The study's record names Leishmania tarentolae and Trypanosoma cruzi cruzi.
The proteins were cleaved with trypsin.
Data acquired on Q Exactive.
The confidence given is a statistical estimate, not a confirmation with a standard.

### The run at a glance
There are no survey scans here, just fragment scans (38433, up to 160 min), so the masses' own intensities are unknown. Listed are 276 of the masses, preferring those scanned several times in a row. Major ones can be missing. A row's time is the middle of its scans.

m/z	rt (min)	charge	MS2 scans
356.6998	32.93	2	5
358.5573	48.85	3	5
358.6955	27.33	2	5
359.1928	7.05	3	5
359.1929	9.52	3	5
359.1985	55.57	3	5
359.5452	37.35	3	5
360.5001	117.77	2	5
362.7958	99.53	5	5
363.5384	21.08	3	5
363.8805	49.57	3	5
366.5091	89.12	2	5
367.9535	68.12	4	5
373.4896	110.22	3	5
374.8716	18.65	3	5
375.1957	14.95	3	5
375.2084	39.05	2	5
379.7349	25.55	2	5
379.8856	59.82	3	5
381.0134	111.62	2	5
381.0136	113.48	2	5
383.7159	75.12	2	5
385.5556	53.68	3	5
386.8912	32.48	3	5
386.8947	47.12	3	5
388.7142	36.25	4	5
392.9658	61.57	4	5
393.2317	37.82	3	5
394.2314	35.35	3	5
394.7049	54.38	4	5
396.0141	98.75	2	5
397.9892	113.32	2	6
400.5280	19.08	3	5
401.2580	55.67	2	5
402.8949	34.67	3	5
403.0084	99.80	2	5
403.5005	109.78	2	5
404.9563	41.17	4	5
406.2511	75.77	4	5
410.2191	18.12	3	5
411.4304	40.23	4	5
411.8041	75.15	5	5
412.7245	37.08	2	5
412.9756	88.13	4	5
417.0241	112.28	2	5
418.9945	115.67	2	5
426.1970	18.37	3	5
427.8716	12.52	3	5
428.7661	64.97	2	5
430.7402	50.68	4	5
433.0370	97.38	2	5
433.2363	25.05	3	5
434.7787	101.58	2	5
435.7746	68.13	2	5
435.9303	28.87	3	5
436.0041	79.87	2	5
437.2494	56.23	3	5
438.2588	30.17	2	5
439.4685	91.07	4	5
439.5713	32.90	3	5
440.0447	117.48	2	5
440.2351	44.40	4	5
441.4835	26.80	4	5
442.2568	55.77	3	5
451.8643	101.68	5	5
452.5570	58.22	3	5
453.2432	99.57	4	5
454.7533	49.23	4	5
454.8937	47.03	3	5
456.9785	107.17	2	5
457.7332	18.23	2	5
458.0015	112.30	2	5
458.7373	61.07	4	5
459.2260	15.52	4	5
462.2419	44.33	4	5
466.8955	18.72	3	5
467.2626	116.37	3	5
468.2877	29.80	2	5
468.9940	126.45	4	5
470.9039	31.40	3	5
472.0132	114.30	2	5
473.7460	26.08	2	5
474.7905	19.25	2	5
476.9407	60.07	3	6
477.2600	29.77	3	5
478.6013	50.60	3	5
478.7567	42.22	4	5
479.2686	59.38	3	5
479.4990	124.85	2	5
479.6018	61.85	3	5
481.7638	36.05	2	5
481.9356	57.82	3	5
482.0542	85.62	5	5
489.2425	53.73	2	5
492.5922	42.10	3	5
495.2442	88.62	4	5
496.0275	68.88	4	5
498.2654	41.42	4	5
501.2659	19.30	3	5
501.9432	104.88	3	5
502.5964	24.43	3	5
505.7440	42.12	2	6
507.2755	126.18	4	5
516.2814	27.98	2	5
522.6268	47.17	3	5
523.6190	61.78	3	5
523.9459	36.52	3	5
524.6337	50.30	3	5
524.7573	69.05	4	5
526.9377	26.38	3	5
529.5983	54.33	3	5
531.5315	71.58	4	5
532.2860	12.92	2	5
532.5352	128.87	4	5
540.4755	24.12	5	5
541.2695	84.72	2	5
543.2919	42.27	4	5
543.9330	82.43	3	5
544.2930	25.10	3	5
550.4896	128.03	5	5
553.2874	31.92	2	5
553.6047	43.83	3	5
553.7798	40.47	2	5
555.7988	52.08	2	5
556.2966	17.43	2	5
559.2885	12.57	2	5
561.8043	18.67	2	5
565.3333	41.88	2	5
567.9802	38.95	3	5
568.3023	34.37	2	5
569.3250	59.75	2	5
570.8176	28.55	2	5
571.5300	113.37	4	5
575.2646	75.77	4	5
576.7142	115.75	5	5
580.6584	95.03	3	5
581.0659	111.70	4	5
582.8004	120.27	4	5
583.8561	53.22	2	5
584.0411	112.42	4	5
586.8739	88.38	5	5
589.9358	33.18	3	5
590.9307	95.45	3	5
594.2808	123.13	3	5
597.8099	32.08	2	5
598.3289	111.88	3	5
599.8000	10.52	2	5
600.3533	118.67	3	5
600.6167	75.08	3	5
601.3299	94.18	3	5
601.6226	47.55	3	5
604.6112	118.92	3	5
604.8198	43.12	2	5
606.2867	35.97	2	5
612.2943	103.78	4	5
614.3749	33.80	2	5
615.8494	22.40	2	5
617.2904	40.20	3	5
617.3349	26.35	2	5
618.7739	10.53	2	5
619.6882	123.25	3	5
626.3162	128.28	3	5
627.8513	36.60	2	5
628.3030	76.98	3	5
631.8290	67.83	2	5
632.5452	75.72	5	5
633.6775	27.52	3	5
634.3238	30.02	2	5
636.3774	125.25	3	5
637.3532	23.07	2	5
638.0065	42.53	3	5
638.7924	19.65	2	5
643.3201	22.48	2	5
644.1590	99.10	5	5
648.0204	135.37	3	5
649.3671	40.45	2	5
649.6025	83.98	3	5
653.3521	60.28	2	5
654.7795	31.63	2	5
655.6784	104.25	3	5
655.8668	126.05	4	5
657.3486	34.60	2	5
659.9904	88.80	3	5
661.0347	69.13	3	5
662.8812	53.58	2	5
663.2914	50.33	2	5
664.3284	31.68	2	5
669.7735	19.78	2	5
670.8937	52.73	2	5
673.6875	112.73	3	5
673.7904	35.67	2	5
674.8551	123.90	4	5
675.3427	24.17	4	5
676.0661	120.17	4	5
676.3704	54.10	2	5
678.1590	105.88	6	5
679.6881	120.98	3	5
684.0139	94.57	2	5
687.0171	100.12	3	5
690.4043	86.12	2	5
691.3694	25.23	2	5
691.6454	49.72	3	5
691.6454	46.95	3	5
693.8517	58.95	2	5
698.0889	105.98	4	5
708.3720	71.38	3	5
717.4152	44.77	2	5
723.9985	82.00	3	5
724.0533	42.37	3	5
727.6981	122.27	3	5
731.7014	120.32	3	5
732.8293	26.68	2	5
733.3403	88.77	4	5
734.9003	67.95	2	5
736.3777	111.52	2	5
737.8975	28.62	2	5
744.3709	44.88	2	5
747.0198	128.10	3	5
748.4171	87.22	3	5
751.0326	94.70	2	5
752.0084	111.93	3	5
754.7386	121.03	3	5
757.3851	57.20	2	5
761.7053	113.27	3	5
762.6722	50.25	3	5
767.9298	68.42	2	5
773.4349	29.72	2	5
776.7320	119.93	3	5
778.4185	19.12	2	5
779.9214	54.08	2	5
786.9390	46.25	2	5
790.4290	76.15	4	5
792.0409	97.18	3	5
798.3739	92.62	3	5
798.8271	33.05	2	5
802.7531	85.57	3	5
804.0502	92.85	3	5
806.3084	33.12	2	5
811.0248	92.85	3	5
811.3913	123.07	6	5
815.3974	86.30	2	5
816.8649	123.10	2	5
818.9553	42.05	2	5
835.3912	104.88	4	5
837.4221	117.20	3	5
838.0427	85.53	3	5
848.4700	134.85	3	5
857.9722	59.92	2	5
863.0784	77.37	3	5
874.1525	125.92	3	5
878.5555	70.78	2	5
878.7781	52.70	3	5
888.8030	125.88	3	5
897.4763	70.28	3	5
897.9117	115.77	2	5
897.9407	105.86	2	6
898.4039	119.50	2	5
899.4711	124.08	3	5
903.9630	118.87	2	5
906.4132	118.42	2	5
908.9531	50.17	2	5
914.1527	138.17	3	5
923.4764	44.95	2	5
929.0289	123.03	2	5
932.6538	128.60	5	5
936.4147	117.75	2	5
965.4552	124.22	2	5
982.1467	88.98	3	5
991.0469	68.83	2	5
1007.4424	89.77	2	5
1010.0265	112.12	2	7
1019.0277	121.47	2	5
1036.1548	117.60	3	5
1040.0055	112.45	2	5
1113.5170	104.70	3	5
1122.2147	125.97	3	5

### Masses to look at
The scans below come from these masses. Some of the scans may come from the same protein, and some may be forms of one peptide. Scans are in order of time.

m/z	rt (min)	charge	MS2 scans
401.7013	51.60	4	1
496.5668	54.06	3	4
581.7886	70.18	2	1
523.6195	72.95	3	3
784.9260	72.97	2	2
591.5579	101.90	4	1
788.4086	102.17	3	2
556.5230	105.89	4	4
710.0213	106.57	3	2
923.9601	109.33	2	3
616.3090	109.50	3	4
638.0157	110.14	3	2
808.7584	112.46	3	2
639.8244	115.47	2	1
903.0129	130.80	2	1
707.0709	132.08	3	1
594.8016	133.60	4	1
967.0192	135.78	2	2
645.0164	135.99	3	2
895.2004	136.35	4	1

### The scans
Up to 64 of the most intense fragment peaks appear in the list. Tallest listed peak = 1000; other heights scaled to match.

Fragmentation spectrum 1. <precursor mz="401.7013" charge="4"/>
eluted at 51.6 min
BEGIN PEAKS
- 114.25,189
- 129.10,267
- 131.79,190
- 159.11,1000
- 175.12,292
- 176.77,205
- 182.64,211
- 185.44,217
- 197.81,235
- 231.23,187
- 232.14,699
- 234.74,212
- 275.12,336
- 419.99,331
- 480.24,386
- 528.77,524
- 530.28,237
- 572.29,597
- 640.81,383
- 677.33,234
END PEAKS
Identified fragments: 175.12: y1+ | 232.14: y2+ | 480.24: y8++ | 528.77: y9++ | 640.81: y11++ | 572.29: b10++ | 159.11: a2+ | 275.12: internal HH
Putative peptide: SVHHSPWRVGNN[+0.9840]GR
Match confidence: 85%
From: Mitochondrial RNA binding protein 1 (C3747_69g186, A0A2V2WP55, Trypanosoma cruzi)

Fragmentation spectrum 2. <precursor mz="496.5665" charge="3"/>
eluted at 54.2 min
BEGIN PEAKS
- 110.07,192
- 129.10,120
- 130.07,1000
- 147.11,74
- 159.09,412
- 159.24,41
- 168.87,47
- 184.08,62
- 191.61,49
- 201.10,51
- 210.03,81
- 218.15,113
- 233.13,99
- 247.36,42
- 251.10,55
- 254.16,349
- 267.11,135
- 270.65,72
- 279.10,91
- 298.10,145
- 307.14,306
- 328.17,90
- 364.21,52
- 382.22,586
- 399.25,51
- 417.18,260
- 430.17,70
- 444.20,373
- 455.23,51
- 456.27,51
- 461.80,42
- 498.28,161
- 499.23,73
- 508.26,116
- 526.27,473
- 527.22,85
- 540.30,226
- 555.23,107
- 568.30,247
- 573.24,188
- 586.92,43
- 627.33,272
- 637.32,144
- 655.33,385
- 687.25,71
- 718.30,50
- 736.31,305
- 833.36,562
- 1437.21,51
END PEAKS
Identified fragments: 147.11: y1+ | 307.14: y2+ | 444.20: y3+ | 573.24: y4+ | 736.31: y5+ | 833.36: y6+ | 417.18: y6++ | 254.16: b2+ | 382.22: b3+ | 191.61: b3++ | 568.30: b4+ | 655.33: b5+ | 328.17: b5++ | 129.10: y1-H2O+ | 555.23: y4-H2O+ | 718.30: y5-H2O+ | 364.21: b3-H2O+ | 637.32: b5-H2O+ | 540.30: a4+ | 267.11: internal EH | 298.10: internal HC[+57.0215] | 430.17: internal YEH | 499.23: internal PQWS | 527.22: internal PYEH | 110.07: imm. H | 159.09: imm. W
Putative peptide: RPQWSPYEHC[+57.0215]K
Match confidence: 99%
From: Mitochondrial RNA binding protein 1 (C3747_69g186, A0A2V2WP55, Trypanosoma cruzi)

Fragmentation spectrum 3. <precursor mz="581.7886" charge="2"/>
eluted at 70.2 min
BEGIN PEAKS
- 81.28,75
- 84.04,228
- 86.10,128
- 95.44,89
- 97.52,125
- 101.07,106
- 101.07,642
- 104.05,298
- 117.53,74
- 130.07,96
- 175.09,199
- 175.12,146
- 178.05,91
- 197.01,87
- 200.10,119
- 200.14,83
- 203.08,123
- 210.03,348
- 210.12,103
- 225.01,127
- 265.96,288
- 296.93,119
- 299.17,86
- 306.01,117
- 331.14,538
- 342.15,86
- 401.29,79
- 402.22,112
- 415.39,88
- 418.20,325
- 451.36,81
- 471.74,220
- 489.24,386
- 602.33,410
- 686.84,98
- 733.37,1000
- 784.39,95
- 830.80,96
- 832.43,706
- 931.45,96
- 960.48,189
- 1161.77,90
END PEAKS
Identified fragments: 175.12: y1+ | 418.20: y4+ | 489.24: y5+ | 602.33: y6+ | 733.37: y7+ | 832.43: y8+ | 960.48: y9+ | 203.08: b2+ | 331.14: b3+ | 471.74: y9-H2O++ | 784.39: b8-H2O+ | 175.09: a2+ | 200.10: internal AQ | 299.17: internal AQV | 84.04: imm. E-H2O | 86.10: imm. L/I | 101.07: imm. Q | 104.05: imm. M
Putative peptide: MAQVMLAGGER
Match confidence: 99%
From: Mitochondrial RNA binding protein 1 (C3747_69g186, A0A2V2WP55, Trypanosoma cruzi)

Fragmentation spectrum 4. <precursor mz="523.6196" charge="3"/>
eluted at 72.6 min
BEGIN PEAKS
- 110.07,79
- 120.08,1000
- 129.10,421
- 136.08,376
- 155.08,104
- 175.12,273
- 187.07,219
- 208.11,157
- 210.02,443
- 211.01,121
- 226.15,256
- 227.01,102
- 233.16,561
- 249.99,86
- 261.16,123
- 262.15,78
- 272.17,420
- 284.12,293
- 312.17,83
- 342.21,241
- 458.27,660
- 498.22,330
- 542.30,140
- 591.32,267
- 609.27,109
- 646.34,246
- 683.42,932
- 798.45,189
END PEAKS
Identified fragments: 175.12: y1+ | 262.15: y2+ | 458.27: y4+ | 683.42: y6+ | 342.21: y6++ | 798.45: y7+ | 542.30: y10++ | 261.16: b2+ | 646.34: y12-NH3++ | 233.16: a2+ | 155.08: internal PG | 187.07: internal GE | 226.15: internal PK | 284.12: internal PGE | 498.22: internal PGEVD | 120.08: imm. F
Putative peptide: FLQPGEVDPKPVSR
Match confidence: 99%
From: Mitochondrial RNA binding protein 1 (C3747_69g186, A0A2V2WP55, Trypanosoma cruzi)

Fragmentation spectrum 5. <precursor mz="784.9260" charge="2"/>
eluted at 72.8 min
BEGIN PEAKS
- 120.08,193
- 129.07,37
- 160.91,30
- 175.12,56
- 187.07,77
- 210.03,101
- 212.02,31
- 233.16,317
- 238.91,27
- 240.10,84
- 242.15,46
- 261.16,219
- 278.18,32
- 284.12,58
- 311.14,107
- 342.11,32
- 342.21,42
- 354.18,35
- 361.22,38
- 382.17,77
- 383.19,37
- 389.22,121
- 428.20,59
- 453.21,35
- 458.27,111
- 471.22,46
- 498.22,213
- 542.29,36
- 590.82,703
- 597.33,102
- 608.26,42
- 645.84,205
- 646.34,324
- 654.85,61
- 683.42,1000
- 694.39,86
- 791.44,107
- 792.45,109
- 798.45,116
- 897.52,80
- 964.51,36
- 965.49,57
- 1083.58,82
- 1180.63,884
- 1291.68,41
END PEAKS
The same neutral mass as scan 4, at another charge and at about the same time. Recurring here: that scan's b2+, y1+, y4+, y6+, y7+ and y10++.
Identified fragments: 175.12: y1+ | 361.22: y3+ | 458.27: y4+ | 683.42: y6+ | 798.45: y7+ | 897.52: y8+ | 1083.58: y10+ | 542.29: y10++ | 1180.63: y11+ | 590.82: y11++ | 654.85: y12++ | 261.16: b2+ | 389.22: b3+ | 646.34: y12-NH3++ | 645.84: b12-NH3++ | 233.16: a2+ | 187.07: internal GE | 242.15: internal LQ | 284.12: internal PGE | 383.19: internal PGEV | 498.22: internal PGEVD | 120.08: imm. F
Putative peptide: FLQPGEVDPKPVSR
Match confidence: 99%
From: Mitochondrial RNA binding protein 1 (C3747_69g186, A0A2V2WP55, Trypanosoma cruzi)

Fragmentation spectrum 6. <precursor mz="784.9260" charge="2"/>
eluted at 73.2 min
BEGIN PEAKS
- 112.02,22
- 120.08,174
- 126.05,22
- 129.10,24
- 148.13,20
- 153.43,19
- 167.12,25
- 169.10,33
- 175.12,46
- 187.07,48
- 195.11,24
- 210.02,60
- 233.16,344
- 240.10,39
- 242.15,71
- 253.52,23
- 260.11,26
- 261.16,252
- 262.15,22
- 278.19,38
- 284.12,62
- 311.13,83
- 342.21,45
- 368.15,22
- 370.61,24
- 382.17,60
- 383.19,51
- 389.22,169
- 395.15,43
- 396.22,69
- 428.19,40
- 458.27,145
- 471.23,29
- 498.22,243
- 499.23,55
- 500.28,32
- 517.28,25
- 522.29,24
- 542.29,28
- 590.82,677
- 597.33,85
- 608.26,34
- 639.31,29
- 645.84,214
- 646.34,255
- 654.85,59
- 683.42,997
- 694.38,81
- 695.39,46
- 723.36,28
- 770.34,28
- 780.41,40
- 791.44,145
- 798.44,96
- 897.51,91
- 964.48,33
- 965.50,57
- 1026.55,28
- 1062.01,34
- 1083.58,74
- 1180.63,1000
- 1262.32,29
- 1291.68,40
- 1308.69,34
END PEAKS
Same precursor as scan 5 and at about the same time. The peaks in common include scan 5's y6+, y7+, y8+, y10+, y10++, y11+, y11++ and y12++.
Identified fragments: 175.12: y1+ | 262.15: y2+ | 458.27: y4+ | 683.42: y6+ | 798.44: y7+ | 897.51: y8+ | 1026.55: y9+ | 1083.58: y10+ | 542.29: y10++ | 1180.63: y11+ | 590.82: y11++ | 1308.69: y12+ | 654.85: y12++ | 261.16: b2+ | 389.22: b3+ | 646.34: y12-NH3++ | 645.84: b12-NH3++ | 233.16: a2+ | 187.07: internal GE | 242.15: internal LQ | 284.12: internal PGE | 383.19: internal PGEV | 396.22: internal LQPG | 498.22: internal PGEVD | 120.08: imm. F
Putative peptide: FLQPGEVDPKPVSR
Match confidence: 99%
From: Mitochondrial RNA binding protein 1 (C3747_69g186, A0A2V2WP55, Trypanosoma cruzi)

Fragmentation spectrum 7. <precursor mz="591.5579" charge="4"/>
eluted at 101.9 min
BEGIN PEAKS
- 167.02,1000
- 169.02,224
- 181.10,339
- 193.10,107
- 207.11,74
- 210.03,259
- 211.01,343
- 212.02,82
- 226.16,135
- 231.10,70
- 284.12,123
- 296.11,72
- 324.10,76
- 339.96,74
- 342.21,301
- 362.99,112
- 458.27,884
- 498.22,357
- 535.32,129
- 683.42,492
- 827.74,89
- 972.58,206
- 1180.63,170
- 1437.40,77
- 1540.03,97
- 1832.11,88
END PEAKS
Relative to scan 5, this peptide measures about 794.37 Da heavier. The peaks in common include scan 5's y4+, y6+ and y11+.
Identified fragments: 458.27: y4+ | 683.42: y6+ | 342.21: y6++ | 1180.63: y11+ | 324.10: b2+ | 296.11: a2+ | 284.12: internal PGE | 498.22: internal PGEVD
Putative peptide: YC[+57.0215]TELKFLQPGEVDPKPVSR
Match confidence: 60%
From: Mitochondrial RNA binding protein 1 (C3747_69g186, A0A2V2WP55, Trypanosoma cruzi), if the peptide is right

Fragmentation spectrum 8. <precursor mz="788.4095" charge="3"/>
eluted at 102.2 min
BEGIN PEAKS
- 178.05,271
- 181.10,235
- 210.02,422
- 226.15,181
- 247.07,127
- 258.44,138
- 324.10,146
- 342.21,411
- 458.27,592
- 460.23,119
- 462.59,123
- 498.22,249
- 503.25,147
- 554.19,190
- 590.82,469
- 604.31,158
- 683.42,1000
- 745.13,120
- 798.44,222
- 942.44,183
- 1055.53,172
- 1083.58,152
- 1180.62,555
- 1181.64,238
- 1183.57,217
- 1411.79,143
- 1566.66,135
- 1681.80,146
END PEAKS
Relative to scan 5, this peptide measures about 794.37 Da heavier. The peaks in common include that scan's y4+, y6+, y7+, y10+ and y11++. Shifted by that mass: scan 5's b3+ to 1183.57 (b9+ here).
Identified fragments: 458.27: y4+ | 683.42: y6+ | 342.21: y6++ | 798.44: y7+ | 1083.58: y10+ | 590.82: y11++ | 324.10: b2+ | 554.19: b4+ | 942.44: b7+ | 1183.57: b9+ | 226.15: internal PK | 498.22: internal PGEVD
Putative peptide: YC[+57.0215]TELKFLQPGEVDPKPVSR
Match confidence: 90%
From: Mitochondrial RNA binding protein 1 (C3747_69g186, A0A2V2WP55, Trypanosoma cruzi)

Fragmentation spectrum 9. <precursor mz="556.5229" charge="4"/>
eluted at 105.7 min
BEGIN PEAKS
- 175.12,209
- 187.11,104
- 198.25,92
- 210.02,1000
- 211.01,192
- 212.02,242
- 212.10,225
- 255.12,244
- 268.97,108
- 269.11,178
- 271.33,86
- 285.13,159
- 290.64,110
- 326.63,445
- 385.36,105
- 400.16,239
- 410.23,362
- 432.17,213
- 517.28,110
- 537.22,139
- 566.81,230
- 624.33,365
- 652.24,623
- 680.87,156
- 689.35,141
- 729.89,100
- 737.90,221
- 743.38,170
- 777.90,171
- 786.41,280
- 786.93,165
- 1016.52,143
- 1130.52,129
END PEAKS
Identified fragments: 175.12: y1+ | 410.23: y6++ | 517.28: y8++ | 566.81: y9++ | 624.33: y10++ | 680.87: y11++ | 737.90: y12++ | 786.41: y13++ | 285.13: b2+ | 400.16: b3+ | 537.22: b4+ | 269.11: b4++ | 652.24: b5+ | 326.63: b5++ | 432.17: b7++ | 689.35: y5-NH3+ | 1016.52: y8-NH3+ | 777.90: y13-NH3++ | 212.10: internal PN
Putative peptide: HFDHDPNLDVVDLNRFNR
Match confidence: 99%
From: Mitochondrial RNA binding protein 1 (C3747_69g186, A0A2V2WP55, Trypanosoma cruzi)

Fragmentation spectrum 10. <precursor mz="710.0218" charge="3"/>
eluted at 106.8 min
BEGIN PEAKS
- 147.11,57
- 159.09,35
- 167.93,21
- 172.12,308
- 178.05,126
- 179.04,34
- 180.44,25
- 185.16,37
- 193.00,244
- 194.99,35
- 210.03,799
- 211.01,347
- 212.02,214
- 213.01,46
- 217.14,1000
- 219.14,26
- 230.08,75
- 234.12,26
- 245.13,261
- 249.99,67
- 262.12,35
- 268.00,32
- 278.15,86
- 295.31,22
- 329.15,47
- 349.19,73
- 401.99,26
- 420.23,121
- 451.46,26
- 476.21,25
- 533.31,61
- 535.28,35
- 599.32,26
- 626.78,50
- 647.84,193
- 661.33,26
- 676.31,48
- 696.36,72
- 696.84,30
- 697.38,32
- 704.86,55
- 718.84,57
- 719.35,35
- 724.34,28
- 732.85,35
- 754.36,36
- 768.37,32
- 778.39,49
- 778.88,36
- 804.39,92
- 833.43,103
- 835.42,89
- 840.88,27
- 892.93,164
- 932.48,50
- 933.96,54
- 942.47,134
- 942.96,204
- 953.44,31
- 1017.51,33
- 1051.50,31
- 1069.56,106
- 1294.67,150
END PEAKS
Identified fragments: 147.11: y1+ | 278.15: y2+ | 349.19: y3+ | 420.23: y4+ | 533.31: y5+ | 833.43: y7+ | 1069.56: y9+ | 535.28: y9++ | 599.32: y10++ | 1294.67: y11+ | 647.84: y11++ | 704.86: y12++ | 778.39: y13++ | 835.42: y14++ | 892.93: y15++ | 942.47: y16++ | 245.13: b2+ | 696.36: y12-NH3++ | 933.96: y16-NH3++ | 217.14: a2+ | 230.08: internal DN | 234.12: internal NF-CO | 262.12: internal NF | 329.15: internal VDN | 476.21: internal VDNF | 942.96: y16++ M+1
Putative peptide: MIVDNFNPQHVHYIAAMK
Match confidence: 99%
From: Mitochondrial RNA binding protein 1 (C3747_69g186, A0A2V2WP55, Trypanosoma cruzi)

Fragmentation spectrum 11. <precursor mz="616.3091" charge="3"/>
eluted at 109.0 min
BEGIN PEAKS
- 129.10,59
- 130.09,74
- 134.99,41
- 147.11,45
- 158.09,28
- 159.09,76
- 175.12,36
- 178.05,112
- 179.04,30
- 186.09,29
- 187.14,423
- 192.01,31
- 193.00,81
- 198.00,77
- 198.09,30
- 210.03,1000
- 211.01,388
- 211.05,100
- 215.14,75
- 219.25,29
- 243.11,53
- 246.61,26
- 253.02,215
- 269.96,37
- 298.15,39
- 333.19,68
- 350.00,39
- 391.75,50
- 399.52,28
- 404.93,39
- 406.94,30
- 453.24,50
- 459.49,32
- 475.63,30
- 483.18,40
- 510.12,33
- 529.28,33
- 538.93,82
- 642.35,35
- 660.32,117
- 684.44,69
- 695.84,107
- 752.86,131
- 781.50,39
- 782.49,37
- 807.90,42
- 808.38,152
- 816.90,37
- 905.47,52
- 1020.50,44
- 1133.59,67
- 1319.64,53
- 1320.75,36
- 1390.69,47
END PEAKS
Identified fragments: 147.11: y1+ | 333.19: y2+ | 905.47: y7+ | 453.24: y7++ | 1020.50: y8+ | 1133.59: y9+ | 1319.64: y11+ | 660.32: y11++ | 1390.69: y12+ | 695.84: y12++ | 752.86: y13++ | 816.90: y14++ | 215.14: b2+ | 129.10: y1-H2O+ | 130.09: y1-NH3+ | 529.28: y4-H2O+ | 807.90: y14-H2O++ | 808.38: y14-NH3++ | 187.14: a2+ | 243.11: internal NAG | 159.09: imm. W
Putative peptide: TLQNAGELDMARDVWK
Match confidence: 99%
From: Mitochondrial RNA binding protein 1 (C3747_69g186, A0A2V2WP55, Trypanosoma cruzi)

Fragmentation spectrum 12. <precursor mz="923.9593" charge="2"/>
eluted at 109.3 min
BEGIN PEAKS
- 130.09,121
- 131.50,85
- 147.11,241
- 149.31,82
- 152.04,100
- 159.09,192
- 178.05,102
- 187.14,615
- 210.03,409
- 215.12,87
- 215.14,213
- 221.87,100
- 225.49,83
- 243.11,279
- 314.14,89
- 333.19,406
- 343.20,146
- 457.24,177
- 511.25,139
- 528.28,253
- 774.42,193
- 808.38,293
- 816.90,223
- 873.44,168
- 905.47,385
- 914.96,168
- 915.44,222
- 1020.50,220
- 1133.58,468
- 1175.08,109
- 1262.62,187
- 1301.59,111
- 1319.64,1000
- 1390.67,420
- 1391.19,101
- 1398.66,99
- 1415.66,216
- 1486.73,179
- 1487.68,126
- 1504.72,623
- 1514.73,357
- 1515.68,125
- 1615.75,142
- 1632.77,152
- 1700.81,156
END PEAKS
The same neutral mass as scan 11, at another charge and at about the same time. The peaks in common include that scan's y1+, y2+, y7+, y8+, y9+, y11+, y12+ and y14++.
Identified fragments: 147.11: y1+ | 333.19: y2+ | 774.42: y6+ | 905.47: y7+ | 1020.50: y8+ | 1133.58: y9+ | 1262.62: y10+ | 1319.64: y11+ | 1390.67: y12+ | 1504.72: y13+ | 1632.77: y14+ | 816.90: y14++ | 873.44: y15++ | 215.14: b2+ | 343.20: b3+ | 457.24: b4+ | 528.28: b5+ | 1415.66: b13+ | 1514.73: b14+ | 1700.81: b15+ | 130.09: y1-NH3+ | 1486.73: y13-H2O+ | 1487.68: y13-NH3+ | 1615.75: y14-NH3+ | 808.38: y14-NH3++ | 511.25: b5-NH3+ | 187.14: a2+ | 914.96: precursor-H2O++ | 915.44: precursor-NH3++ | 243.11: internal QN | 159.09: imm. W
Putative peptide: TLQNAGELDMARDVWK
Match confidence: 99%
From: Mitochondrial RNA binding protein 1 (C3747_69g186, A0A2V2WP55, Trypanosoma cruzi)

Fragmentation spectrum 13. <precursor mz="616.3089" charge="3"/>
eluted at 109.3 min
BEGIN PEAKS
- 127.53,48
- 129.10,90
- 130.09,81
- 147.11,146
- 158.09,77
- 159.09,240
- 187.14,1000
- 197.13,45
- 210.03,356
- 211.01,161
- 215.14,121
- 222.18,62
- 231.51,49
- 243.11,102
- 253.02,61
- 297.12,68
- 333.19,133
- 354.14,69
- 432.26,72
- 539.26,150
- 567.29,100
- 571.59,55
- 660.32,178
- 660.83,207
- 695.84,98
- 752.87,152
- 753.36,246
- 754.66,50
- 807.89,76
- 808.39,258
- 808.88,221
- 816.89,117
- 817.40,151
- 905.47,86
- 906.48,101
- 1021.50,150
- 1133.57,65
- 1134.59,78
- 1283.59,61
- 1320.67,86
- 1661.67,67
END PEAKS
The same precursor as scan 11 and at about the same time. Shared peaks include scan 11's y1+, y2+, y7+, y9+, y11++, y12++, y13++ and y14++.
Identified fragments: 147.11: y1+ | 333.19: y2+ | 432.26: y3+ | 905.47: y7+ | 1133.57: y9+ | 567.29: y9++ | 660.32: y11++ | 695.84: y12++ | 752.87: y13++ | 816.89: y14++ | 215.14: b2+ | 129.10: y1-H2O+ | 130.09: y1-NH3+ | 807.89: y14-H2O++ | 808.39: y14-NH3++ | 197.13: b2-H2O+ | 1283.59: b12-NH3+ | 187.14: a2+ | 243.11: internal QN | 159.09: imm. W | 660.83: y11++ M+1 | 753.36: y13++ M+1 | 817.40: y14++ M+1
Putative peptide: TLQNAGELDMARDVWK
Match confidence: 99%
From: Mitochondrial RNA binding protein 1 (C3747_69g186, A0A2V2WP55, Trypanosoma cruzi)

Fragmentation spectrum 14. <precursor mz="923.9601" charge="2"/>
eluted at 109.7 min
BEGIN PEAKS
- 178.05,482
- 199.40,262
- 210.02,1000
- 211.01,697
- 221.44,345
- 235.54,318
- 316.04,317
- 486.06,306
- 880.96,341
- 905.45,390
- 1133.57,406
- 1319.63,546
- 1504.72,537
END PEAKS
Same neutral mass as scan 11, at another charge. Recurring here: scan 11's y7+, y9+ and y11+.
Identified fragments: 905.45: y7+ | 1133.57: y9+ | 1319.63: y11+ | 1504.72: y13+
Putative peptide: TLQNAGELDMARDVWK
Match confidence: 90%
From: Mitochondrial RNA binding protein 1 (C3747_69g186, A0A2V2WP55, Trypanosoma cruzi)

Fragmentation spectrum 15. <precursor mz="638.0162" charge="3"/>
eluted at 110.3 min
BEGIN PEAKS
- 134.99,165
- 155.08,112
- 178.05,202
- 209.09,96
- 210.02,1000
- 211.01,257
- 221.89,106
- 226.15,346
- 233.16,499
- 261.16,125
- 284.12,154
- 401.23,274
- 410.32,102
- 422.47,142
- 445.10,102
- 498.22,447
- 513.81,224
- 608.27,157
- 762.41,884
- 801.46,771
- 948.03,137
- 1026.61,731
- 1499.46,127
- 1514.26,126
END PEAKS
Compared with scan 5, this peptide measures about 343.19 Da heavier. Recurring here: scan 5's b2+. Shifted by that mass, divided by the ion's charge: that scan's y4+ to 801.46 (y7+ here), y6+ to 1026.61 (y9+ here), y11++ to 762.41 (y14++ here).
Identified fragments: 801.46: y7+ | 401.23: y7++ | 1026.61: y9+ | 513.81: y9++ | 762.41: y14++ | 261.16: b2+ | 233.16: a2+ | 155.08: internal PG | 226.15: internal PK | 284.12: internal PGE | 498.22: internal PGEVD
Putative peptide: FLQPGEVDPKPVSRVPF
Match confidence: 90%
From: Mitochondrial RNA binding protein 1 (C3747_69g186, A0A2V2WP55, Trypanosoma cruzi)

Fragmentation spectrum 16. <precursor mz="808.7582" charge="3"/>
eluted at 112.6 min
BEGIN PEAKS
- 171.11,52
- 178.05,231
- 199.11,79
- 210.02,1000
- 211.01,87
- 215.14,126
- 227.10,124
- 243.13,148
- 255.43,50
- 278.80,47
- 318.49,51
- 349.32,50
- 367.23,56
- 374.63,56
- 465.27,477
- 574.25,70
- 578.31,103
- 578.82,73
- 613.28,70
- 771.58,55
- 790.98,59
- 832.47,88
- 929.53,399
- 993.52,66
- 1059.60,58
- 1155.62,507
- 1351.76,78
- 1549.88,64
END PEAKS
Identified fragments: 832.47: y7+ | 929.53: y8+ | 465.27: y8++ | 1155.62: y10+ | 578.31: y10++ | 1351.76: y12+ | 243.13: b2+ | 574.25: b5+ | 215.14: a2+ | 171.11: internal TP-CO | 199.11: internal TP | 227.10: internal PE
Putative peptide: LEEAMLSTPTPVPEPPNPHLVR
Match confidence: 90%
From: Mitochondrial RNA binding protein 1 (C3747_69g186, A0A2V2WP55, Trypanosoma cruzi)

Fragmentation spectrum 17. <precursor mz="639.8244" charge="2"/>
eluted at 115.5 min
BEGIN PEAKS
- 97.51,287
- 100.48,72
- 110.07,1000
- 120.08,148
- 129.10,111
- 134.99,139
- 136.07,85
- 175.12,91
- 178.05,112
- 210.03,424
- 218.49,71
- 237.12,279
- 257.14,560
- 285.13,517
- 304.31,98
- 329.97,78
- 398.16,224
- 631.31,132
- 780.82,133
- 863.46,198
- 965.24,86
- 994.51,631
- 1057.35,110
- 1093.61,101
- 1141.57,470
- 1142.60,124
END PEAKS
Identified fragments: 175.12: y1+ | 863.46: y7+ | 994.51: y8+ | 1141.57: y9+ | 285.13: b2+ | 398.16: b3-H2O+ | 257.14: a2+ | 631.31: precursor-NH3++ | 110.07: imm. H | 120.08: imm. F
Putative peptide: HFMNFLSNIR
Match confidence: 90%
From: Mitochondrial RNA binding protein 1 (C3747_69g186, A0A2V2WP55, Trypanosoma cruzi)

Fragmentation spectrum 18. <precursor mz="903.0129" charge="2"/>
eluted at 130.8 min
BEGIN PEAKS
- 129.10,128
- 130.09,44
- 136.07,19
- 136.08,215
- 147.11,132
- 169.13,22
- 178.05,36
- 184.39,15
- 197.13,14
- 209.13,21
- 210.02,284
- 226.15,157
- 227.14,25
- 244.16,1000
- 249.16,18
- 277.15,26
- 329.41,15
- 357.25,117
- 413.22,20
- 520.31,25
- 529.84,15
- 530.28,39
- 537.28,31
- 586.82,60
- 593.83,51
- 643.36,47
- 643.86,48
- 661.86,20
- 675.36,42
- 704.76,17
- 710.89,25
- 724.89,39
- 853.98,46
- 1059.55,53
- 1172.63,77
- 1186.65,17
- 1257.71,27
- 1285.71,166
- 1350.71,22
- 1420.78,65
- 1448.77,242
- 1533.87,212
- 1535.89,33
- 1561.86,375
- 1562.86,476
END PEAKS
Identified fragments: 147.11: y1+ | 244.16: y2+ | 357.25: y3+ | 520.31: y4+ | 197.13: b2+ | 1059.55: b9+ | 530.28: b9++ | 1172.63: b10+ | 586.82: b10++ | 1285.71: b11+ | 643.36: b11++ | 1448.77: b12+ | 724.89: b12++ | 1561.86: b13+ | 129.10: y1-H2O+ | 130.09: y1-NH3+ | 226.15: y2-H2O+ | 227.14: y2-NH3+ | 413.22: b4-H2O+ | 169.13: a2+ | 1257.71: a11+ | 1420.78: a12+ | 1533.87: a13+ | 249.16: internal LY-CO | 277.15: internal LY | 136.08: imm. Y | 643.86: b11++ M+1 | 1562.86: b13+ M+1
Putative peptide: VPFSLTREELLYLPK
Match confidence: 99%
From: Mitochondrial RNA binding protein 1 (C3747_69g186, A0A2V2WP55, Trypanosoma cruzi)

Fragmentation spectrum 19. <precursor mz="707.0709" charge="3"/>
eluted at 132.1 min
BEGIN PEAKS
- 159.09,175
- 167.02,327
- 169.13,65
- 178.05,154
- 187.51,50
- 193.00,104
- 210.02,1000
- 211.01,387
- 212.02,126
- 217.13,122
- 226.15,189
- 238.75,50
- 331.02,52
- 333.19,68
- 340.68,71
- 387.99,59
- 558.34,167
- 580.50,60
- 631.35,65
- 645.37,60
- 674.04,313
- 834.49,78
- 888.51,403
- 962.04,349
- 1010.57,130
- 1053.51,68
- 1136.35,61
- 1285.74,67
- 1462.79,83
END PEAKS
Identified fragments: 333.19: y2+ | 558.34: y4+ | 834.49: y6+ | 888.51: y14++ | 962.04: y15++ | 1010.57: y16++ | 674.04: y16+++ | 169.13: a2+ | 159.09: imm. W
Putative peptide: VPFSLTREELLYLPKWK
Match confidence: 90%
From: Mitochondrial RNA binding protein 1 (C3747_69g186, A0A2V2WP55, Trypanosoma cruzi)

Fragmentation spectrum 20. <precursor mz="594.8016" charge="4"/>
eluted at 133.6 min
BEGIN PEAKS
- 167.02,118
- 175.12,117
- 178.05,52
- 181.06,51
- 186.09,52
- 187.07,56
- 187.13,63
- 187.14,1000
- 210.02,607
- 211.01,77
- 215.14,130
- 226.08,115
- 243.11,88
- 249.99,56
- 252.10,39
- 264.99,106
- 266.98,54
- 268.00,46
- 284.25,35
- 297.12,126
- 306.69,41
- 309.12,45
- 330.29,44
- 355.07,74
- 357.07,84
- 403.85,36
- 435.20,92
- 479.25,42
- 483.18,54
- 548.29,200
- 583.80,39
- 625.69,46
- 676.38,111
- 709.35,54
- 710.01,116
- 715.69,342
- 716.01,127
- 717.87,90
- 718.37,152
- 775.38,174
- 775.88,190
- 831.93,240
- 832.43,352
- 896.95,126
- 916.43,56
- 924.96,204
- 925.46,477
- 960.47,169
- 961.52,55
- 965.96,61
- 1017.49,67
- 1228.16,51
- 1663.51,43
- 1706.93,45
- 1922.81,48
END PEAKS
Relative to scan 11, this peptide measures about 529.27 Da heavier. Recurring here: scan 11's b2+. Shifted by that mass, divided by the ion's charge: scan 11's y1+ to 676.38 (y5+ here), y7++ to 717.87 (y11++ here), y11++ to 924.96 (y15++ here), y12++ to 960.47 (y16++ here), y13++ to 1017.49 (y17++ here).
Identified fragments: 175.12: y1+ | 435.20: y3+ | 548.29: y4+ | 676.38: y5+ | 961.52: y7+ | 717.87: y11++ | 775.38: y12++ | 831.93: y13++ | 924.96: y15++ | 960.47: y16++ | 1017.49: y17++ | 215.14: b2+ | 709.35: y11-NH3++ | 916.43: y15-NH3++ | 187.14: a2+ | 243.11: internal NAG | 718.37: y11++ M+1 | 775.88: y12++ M+1 | 832.43: y13++ M+1
Putative peptide: TLQNAGELDMARDVWKIMER
Match confidence: 99%
From: Mitochondrial RNA binding protein 1 (C3747_69g186, A0A2V2WP55, Trypanosoma cruzi)

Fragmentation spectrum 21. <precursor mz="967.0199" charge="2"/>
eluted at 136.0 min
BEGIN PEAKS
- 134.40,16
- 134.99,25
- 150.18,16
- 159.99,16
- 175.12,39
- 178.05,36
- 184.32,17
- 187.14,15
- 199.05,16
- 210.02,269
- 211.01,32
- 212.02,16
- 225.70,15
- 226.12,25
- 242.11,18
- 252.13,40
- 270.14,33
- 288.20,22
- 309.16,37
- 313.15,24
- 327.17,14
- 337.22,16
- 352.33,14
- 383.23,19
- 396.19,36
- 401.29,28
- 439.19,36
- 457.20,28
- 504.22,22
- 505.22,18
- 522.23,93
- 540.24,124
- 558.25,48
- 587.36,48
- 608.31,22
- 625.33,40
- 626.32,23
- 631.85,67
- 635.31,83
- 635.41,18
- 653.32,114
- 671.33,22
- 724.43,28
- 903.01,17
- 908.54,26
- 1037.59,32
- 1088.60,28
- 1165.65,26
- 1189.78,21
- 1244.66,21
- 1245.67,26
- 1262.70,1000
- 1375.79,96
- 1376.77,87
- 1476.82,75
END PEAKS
Identified fragments: 175.12: y1+ | 288.20: y2+ | 401.29: y3+ | 587.36: y4+ | 724.43: y5+ | 908.54: y7+ | 1037.59: y8+ | 1165.65: y9+ | 1262.70: y10+ | 631.85: y10++ | 1375.79: y11+ | 1476.82: y12+ | 457.20: b6+ | 558.25: b7+ | 671.33: b8+ | 1245.67: y10-NH3+ | 439.19: b6-H2O+ | 540.24: b7-H2O+ | 653.32: b8-H2O+ | 226.12: internal PQ | 242.11: internal SGP | 252.13: internal PAT-H2O | 270.14: internal PAT | 313.15: internal SGPA | 327.17: internal GPAT
Putative peptide: SGSGPATIPQEALHWLLR
Match confidence: 99%
From: Mitochondrial RNA binding protein 1 (C3747_69g186, A0A2V2WP55, Trypanosoma cruzi)

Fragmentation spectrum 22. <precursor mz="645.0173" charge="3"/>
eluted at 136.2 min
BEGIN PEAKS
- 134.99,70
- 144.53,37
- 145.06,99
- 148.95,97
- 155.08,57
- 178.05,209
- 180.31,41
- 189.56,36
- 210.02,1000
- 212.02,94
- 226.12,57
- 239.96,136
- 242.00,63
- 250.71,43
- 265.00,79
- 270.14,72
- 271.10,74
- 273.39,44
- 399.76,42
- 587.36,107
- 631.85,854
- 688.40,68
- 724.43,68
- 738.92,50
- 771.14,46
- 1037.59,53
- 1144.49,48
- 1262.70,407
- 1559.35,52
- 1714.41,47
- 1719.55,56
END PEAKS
Same neutral mass as scan 21, at another charge and at about the same time. Shared peaks include that scan's y4+, y5+, y8+, y10+ and y10++.
Identified fragments: 587.36: y4+ | 724.43: y5+ | 1037.59: y8+ | 1262.70: y10+ | 631.85: y10++ | 688.40: y11++ | 738.92: y12++ | 145.06: b2+ | 271.10: b4-H2O+ | 155.08: internal GP | 226.12: internal PQ | 270.14: internal PAT
Putative peptide: SGSGPATIPQEALHWLLR
Match confidence: 90%
From: Mitochondrial RNA binding protein 1 (C3747_69g186, A0A2V2WP55, Trypanosoma cruzi)

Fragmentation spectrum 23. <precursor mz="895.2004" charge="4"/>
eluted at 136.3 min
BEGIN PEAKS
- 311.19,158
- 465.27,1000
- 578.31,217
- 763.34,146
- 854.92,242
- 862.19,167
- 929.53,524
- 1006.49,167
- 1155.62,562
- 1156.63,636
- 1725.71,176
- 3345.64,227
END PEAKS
Against scan 16, this peptide measures about 1153.52 Da heavier. The peaks in common include that scan's y8+, y8++, y10+ and y10++.
Identified fragments: 311.19: y5++ | 929.53: y8+ | 465.27: y8++ | 1155.62: y10+ | 578.31: y10++ | 763.34: b12++ | 1156.63: y10+ M+1
Putative peptide: DSFQHFYTKLEEAMLSTPTPVPEPPNPHLVR
Match confidence: 60%
From: Mitochondrial RNA binding protein 1 (C3747_69g186, A0A2V2WP55, Trypanosoma cruzi), if the peptide is right

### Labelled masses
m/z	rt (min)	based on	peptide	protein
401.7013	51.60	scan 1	SVHHSPWRVGNN[+0.9840]GR	Mitochondrial RNA binding protein 1 (A0A2V2WP55)
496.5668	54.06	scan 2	RPQWSPYEHC[+57.0215]K	Mitochondrial RNA binding protein 1 (A0A2V2WP55)
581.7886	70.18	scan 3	MAQVMLAGGER	Mitochondrial RNA binding protein 1 (A0A2V2WP55)
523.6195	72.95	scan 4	FLQPGEVDPKPVSR	Mitochondrial RNA binding protein 1 (A0A2V2WP55)
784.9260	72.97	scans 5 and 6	FLQPGEVDPKPVSR	Mitochondrial RNA binding protein 1 (A0A2V2WP55)
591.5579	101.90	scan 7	YC[+57.0215]TELKFLQPGEVDPKPVSR (uncertain)	Mitochondrial RNA binding protein 1 (A0A2V2WP55), if the peptide is right
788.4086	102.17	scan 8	YC[+57.0215]TELKFLQPGEVDPKPVSR	Mitochondrial RNA binding protein 1 (A0A2V2WP55)
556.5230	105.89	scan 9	HFDHDPNLDVVDLNRFNR	Mitochondrial RNA binding protein 1 (A0A2V2WP55)
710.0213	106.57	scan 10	MIVDNFNPQHVHYIAAMK	Mitochondrial RNA binding protein 1 (A0A2V2WP55)
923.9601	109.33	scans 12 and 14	TLQNAGELDMARDVWK	Mitochondrial RNA binding protein 1 (A0A2V2WP55)
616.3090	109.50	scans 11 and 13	TLQNAGELDMARDVWK	Mitochondrial RNA binding protein 1 (A0A2V2WP55)
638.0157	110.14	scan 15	FLQPGEVDPKPVSRVPF	Mitochondrial RNA binding protein 1 (A0A2V2WP55)
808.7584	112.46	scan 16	LEEAMLSTPTPVPEPPNPHLVR	Mitochondrial RNA binding protein 1 (A0A2V2WP55)
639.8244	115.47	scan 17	HFMNFLSNIR	Mitochondrial RNA binding protein 1 (A0A2V2WP55)
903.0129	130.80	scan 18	VPFSLTREELLYLPK	Mitochondrial RNA binding protein 1 (A0A2V2WP55)
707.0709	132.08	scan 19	VPFSLTREELLYLPKWK	Mitochondrial RNA binding protein 1 (A0A2V2WP55)
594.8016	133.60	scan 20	TLQNAGELDMARDVWKIMER	Mitochondrial RNA binding protein 1 (A0A2V2WP55)
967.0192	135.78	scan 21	SGSGPATIPQEALHWLLR	Mitochondrial RNA binding protein 1 (A0A2V2WP55)
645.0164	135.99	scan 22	SGSGPATIPQEALHWLLR	Mitochondrial RNA binding protein 1 (A0A2V2WP55)
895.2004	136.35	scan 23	DSFQHFYTKLEEAMLSTPTPVPEPPNPHLVR (uncertain)	Mitochondrial RNA binding protein 1 (A0A2V2WP55), if the peptide is right

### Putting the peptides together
- Scans 1, 2, 3, 4, 5, 6, 8, 9, 10, 11, 12, 13, 14, 15, 16, 17, 18, 19, 20, 21 and 22: 15 peptides of Mitochondrial RNA binding protein 1 (C3747_69g186, A0A2V2WP55, Trypanosoma cruzi). These scans cover residues 137-202, 235-271, 273-290, 298-308 and 318-364 of its 810 residues. Scans 7 and 23 may belong here too.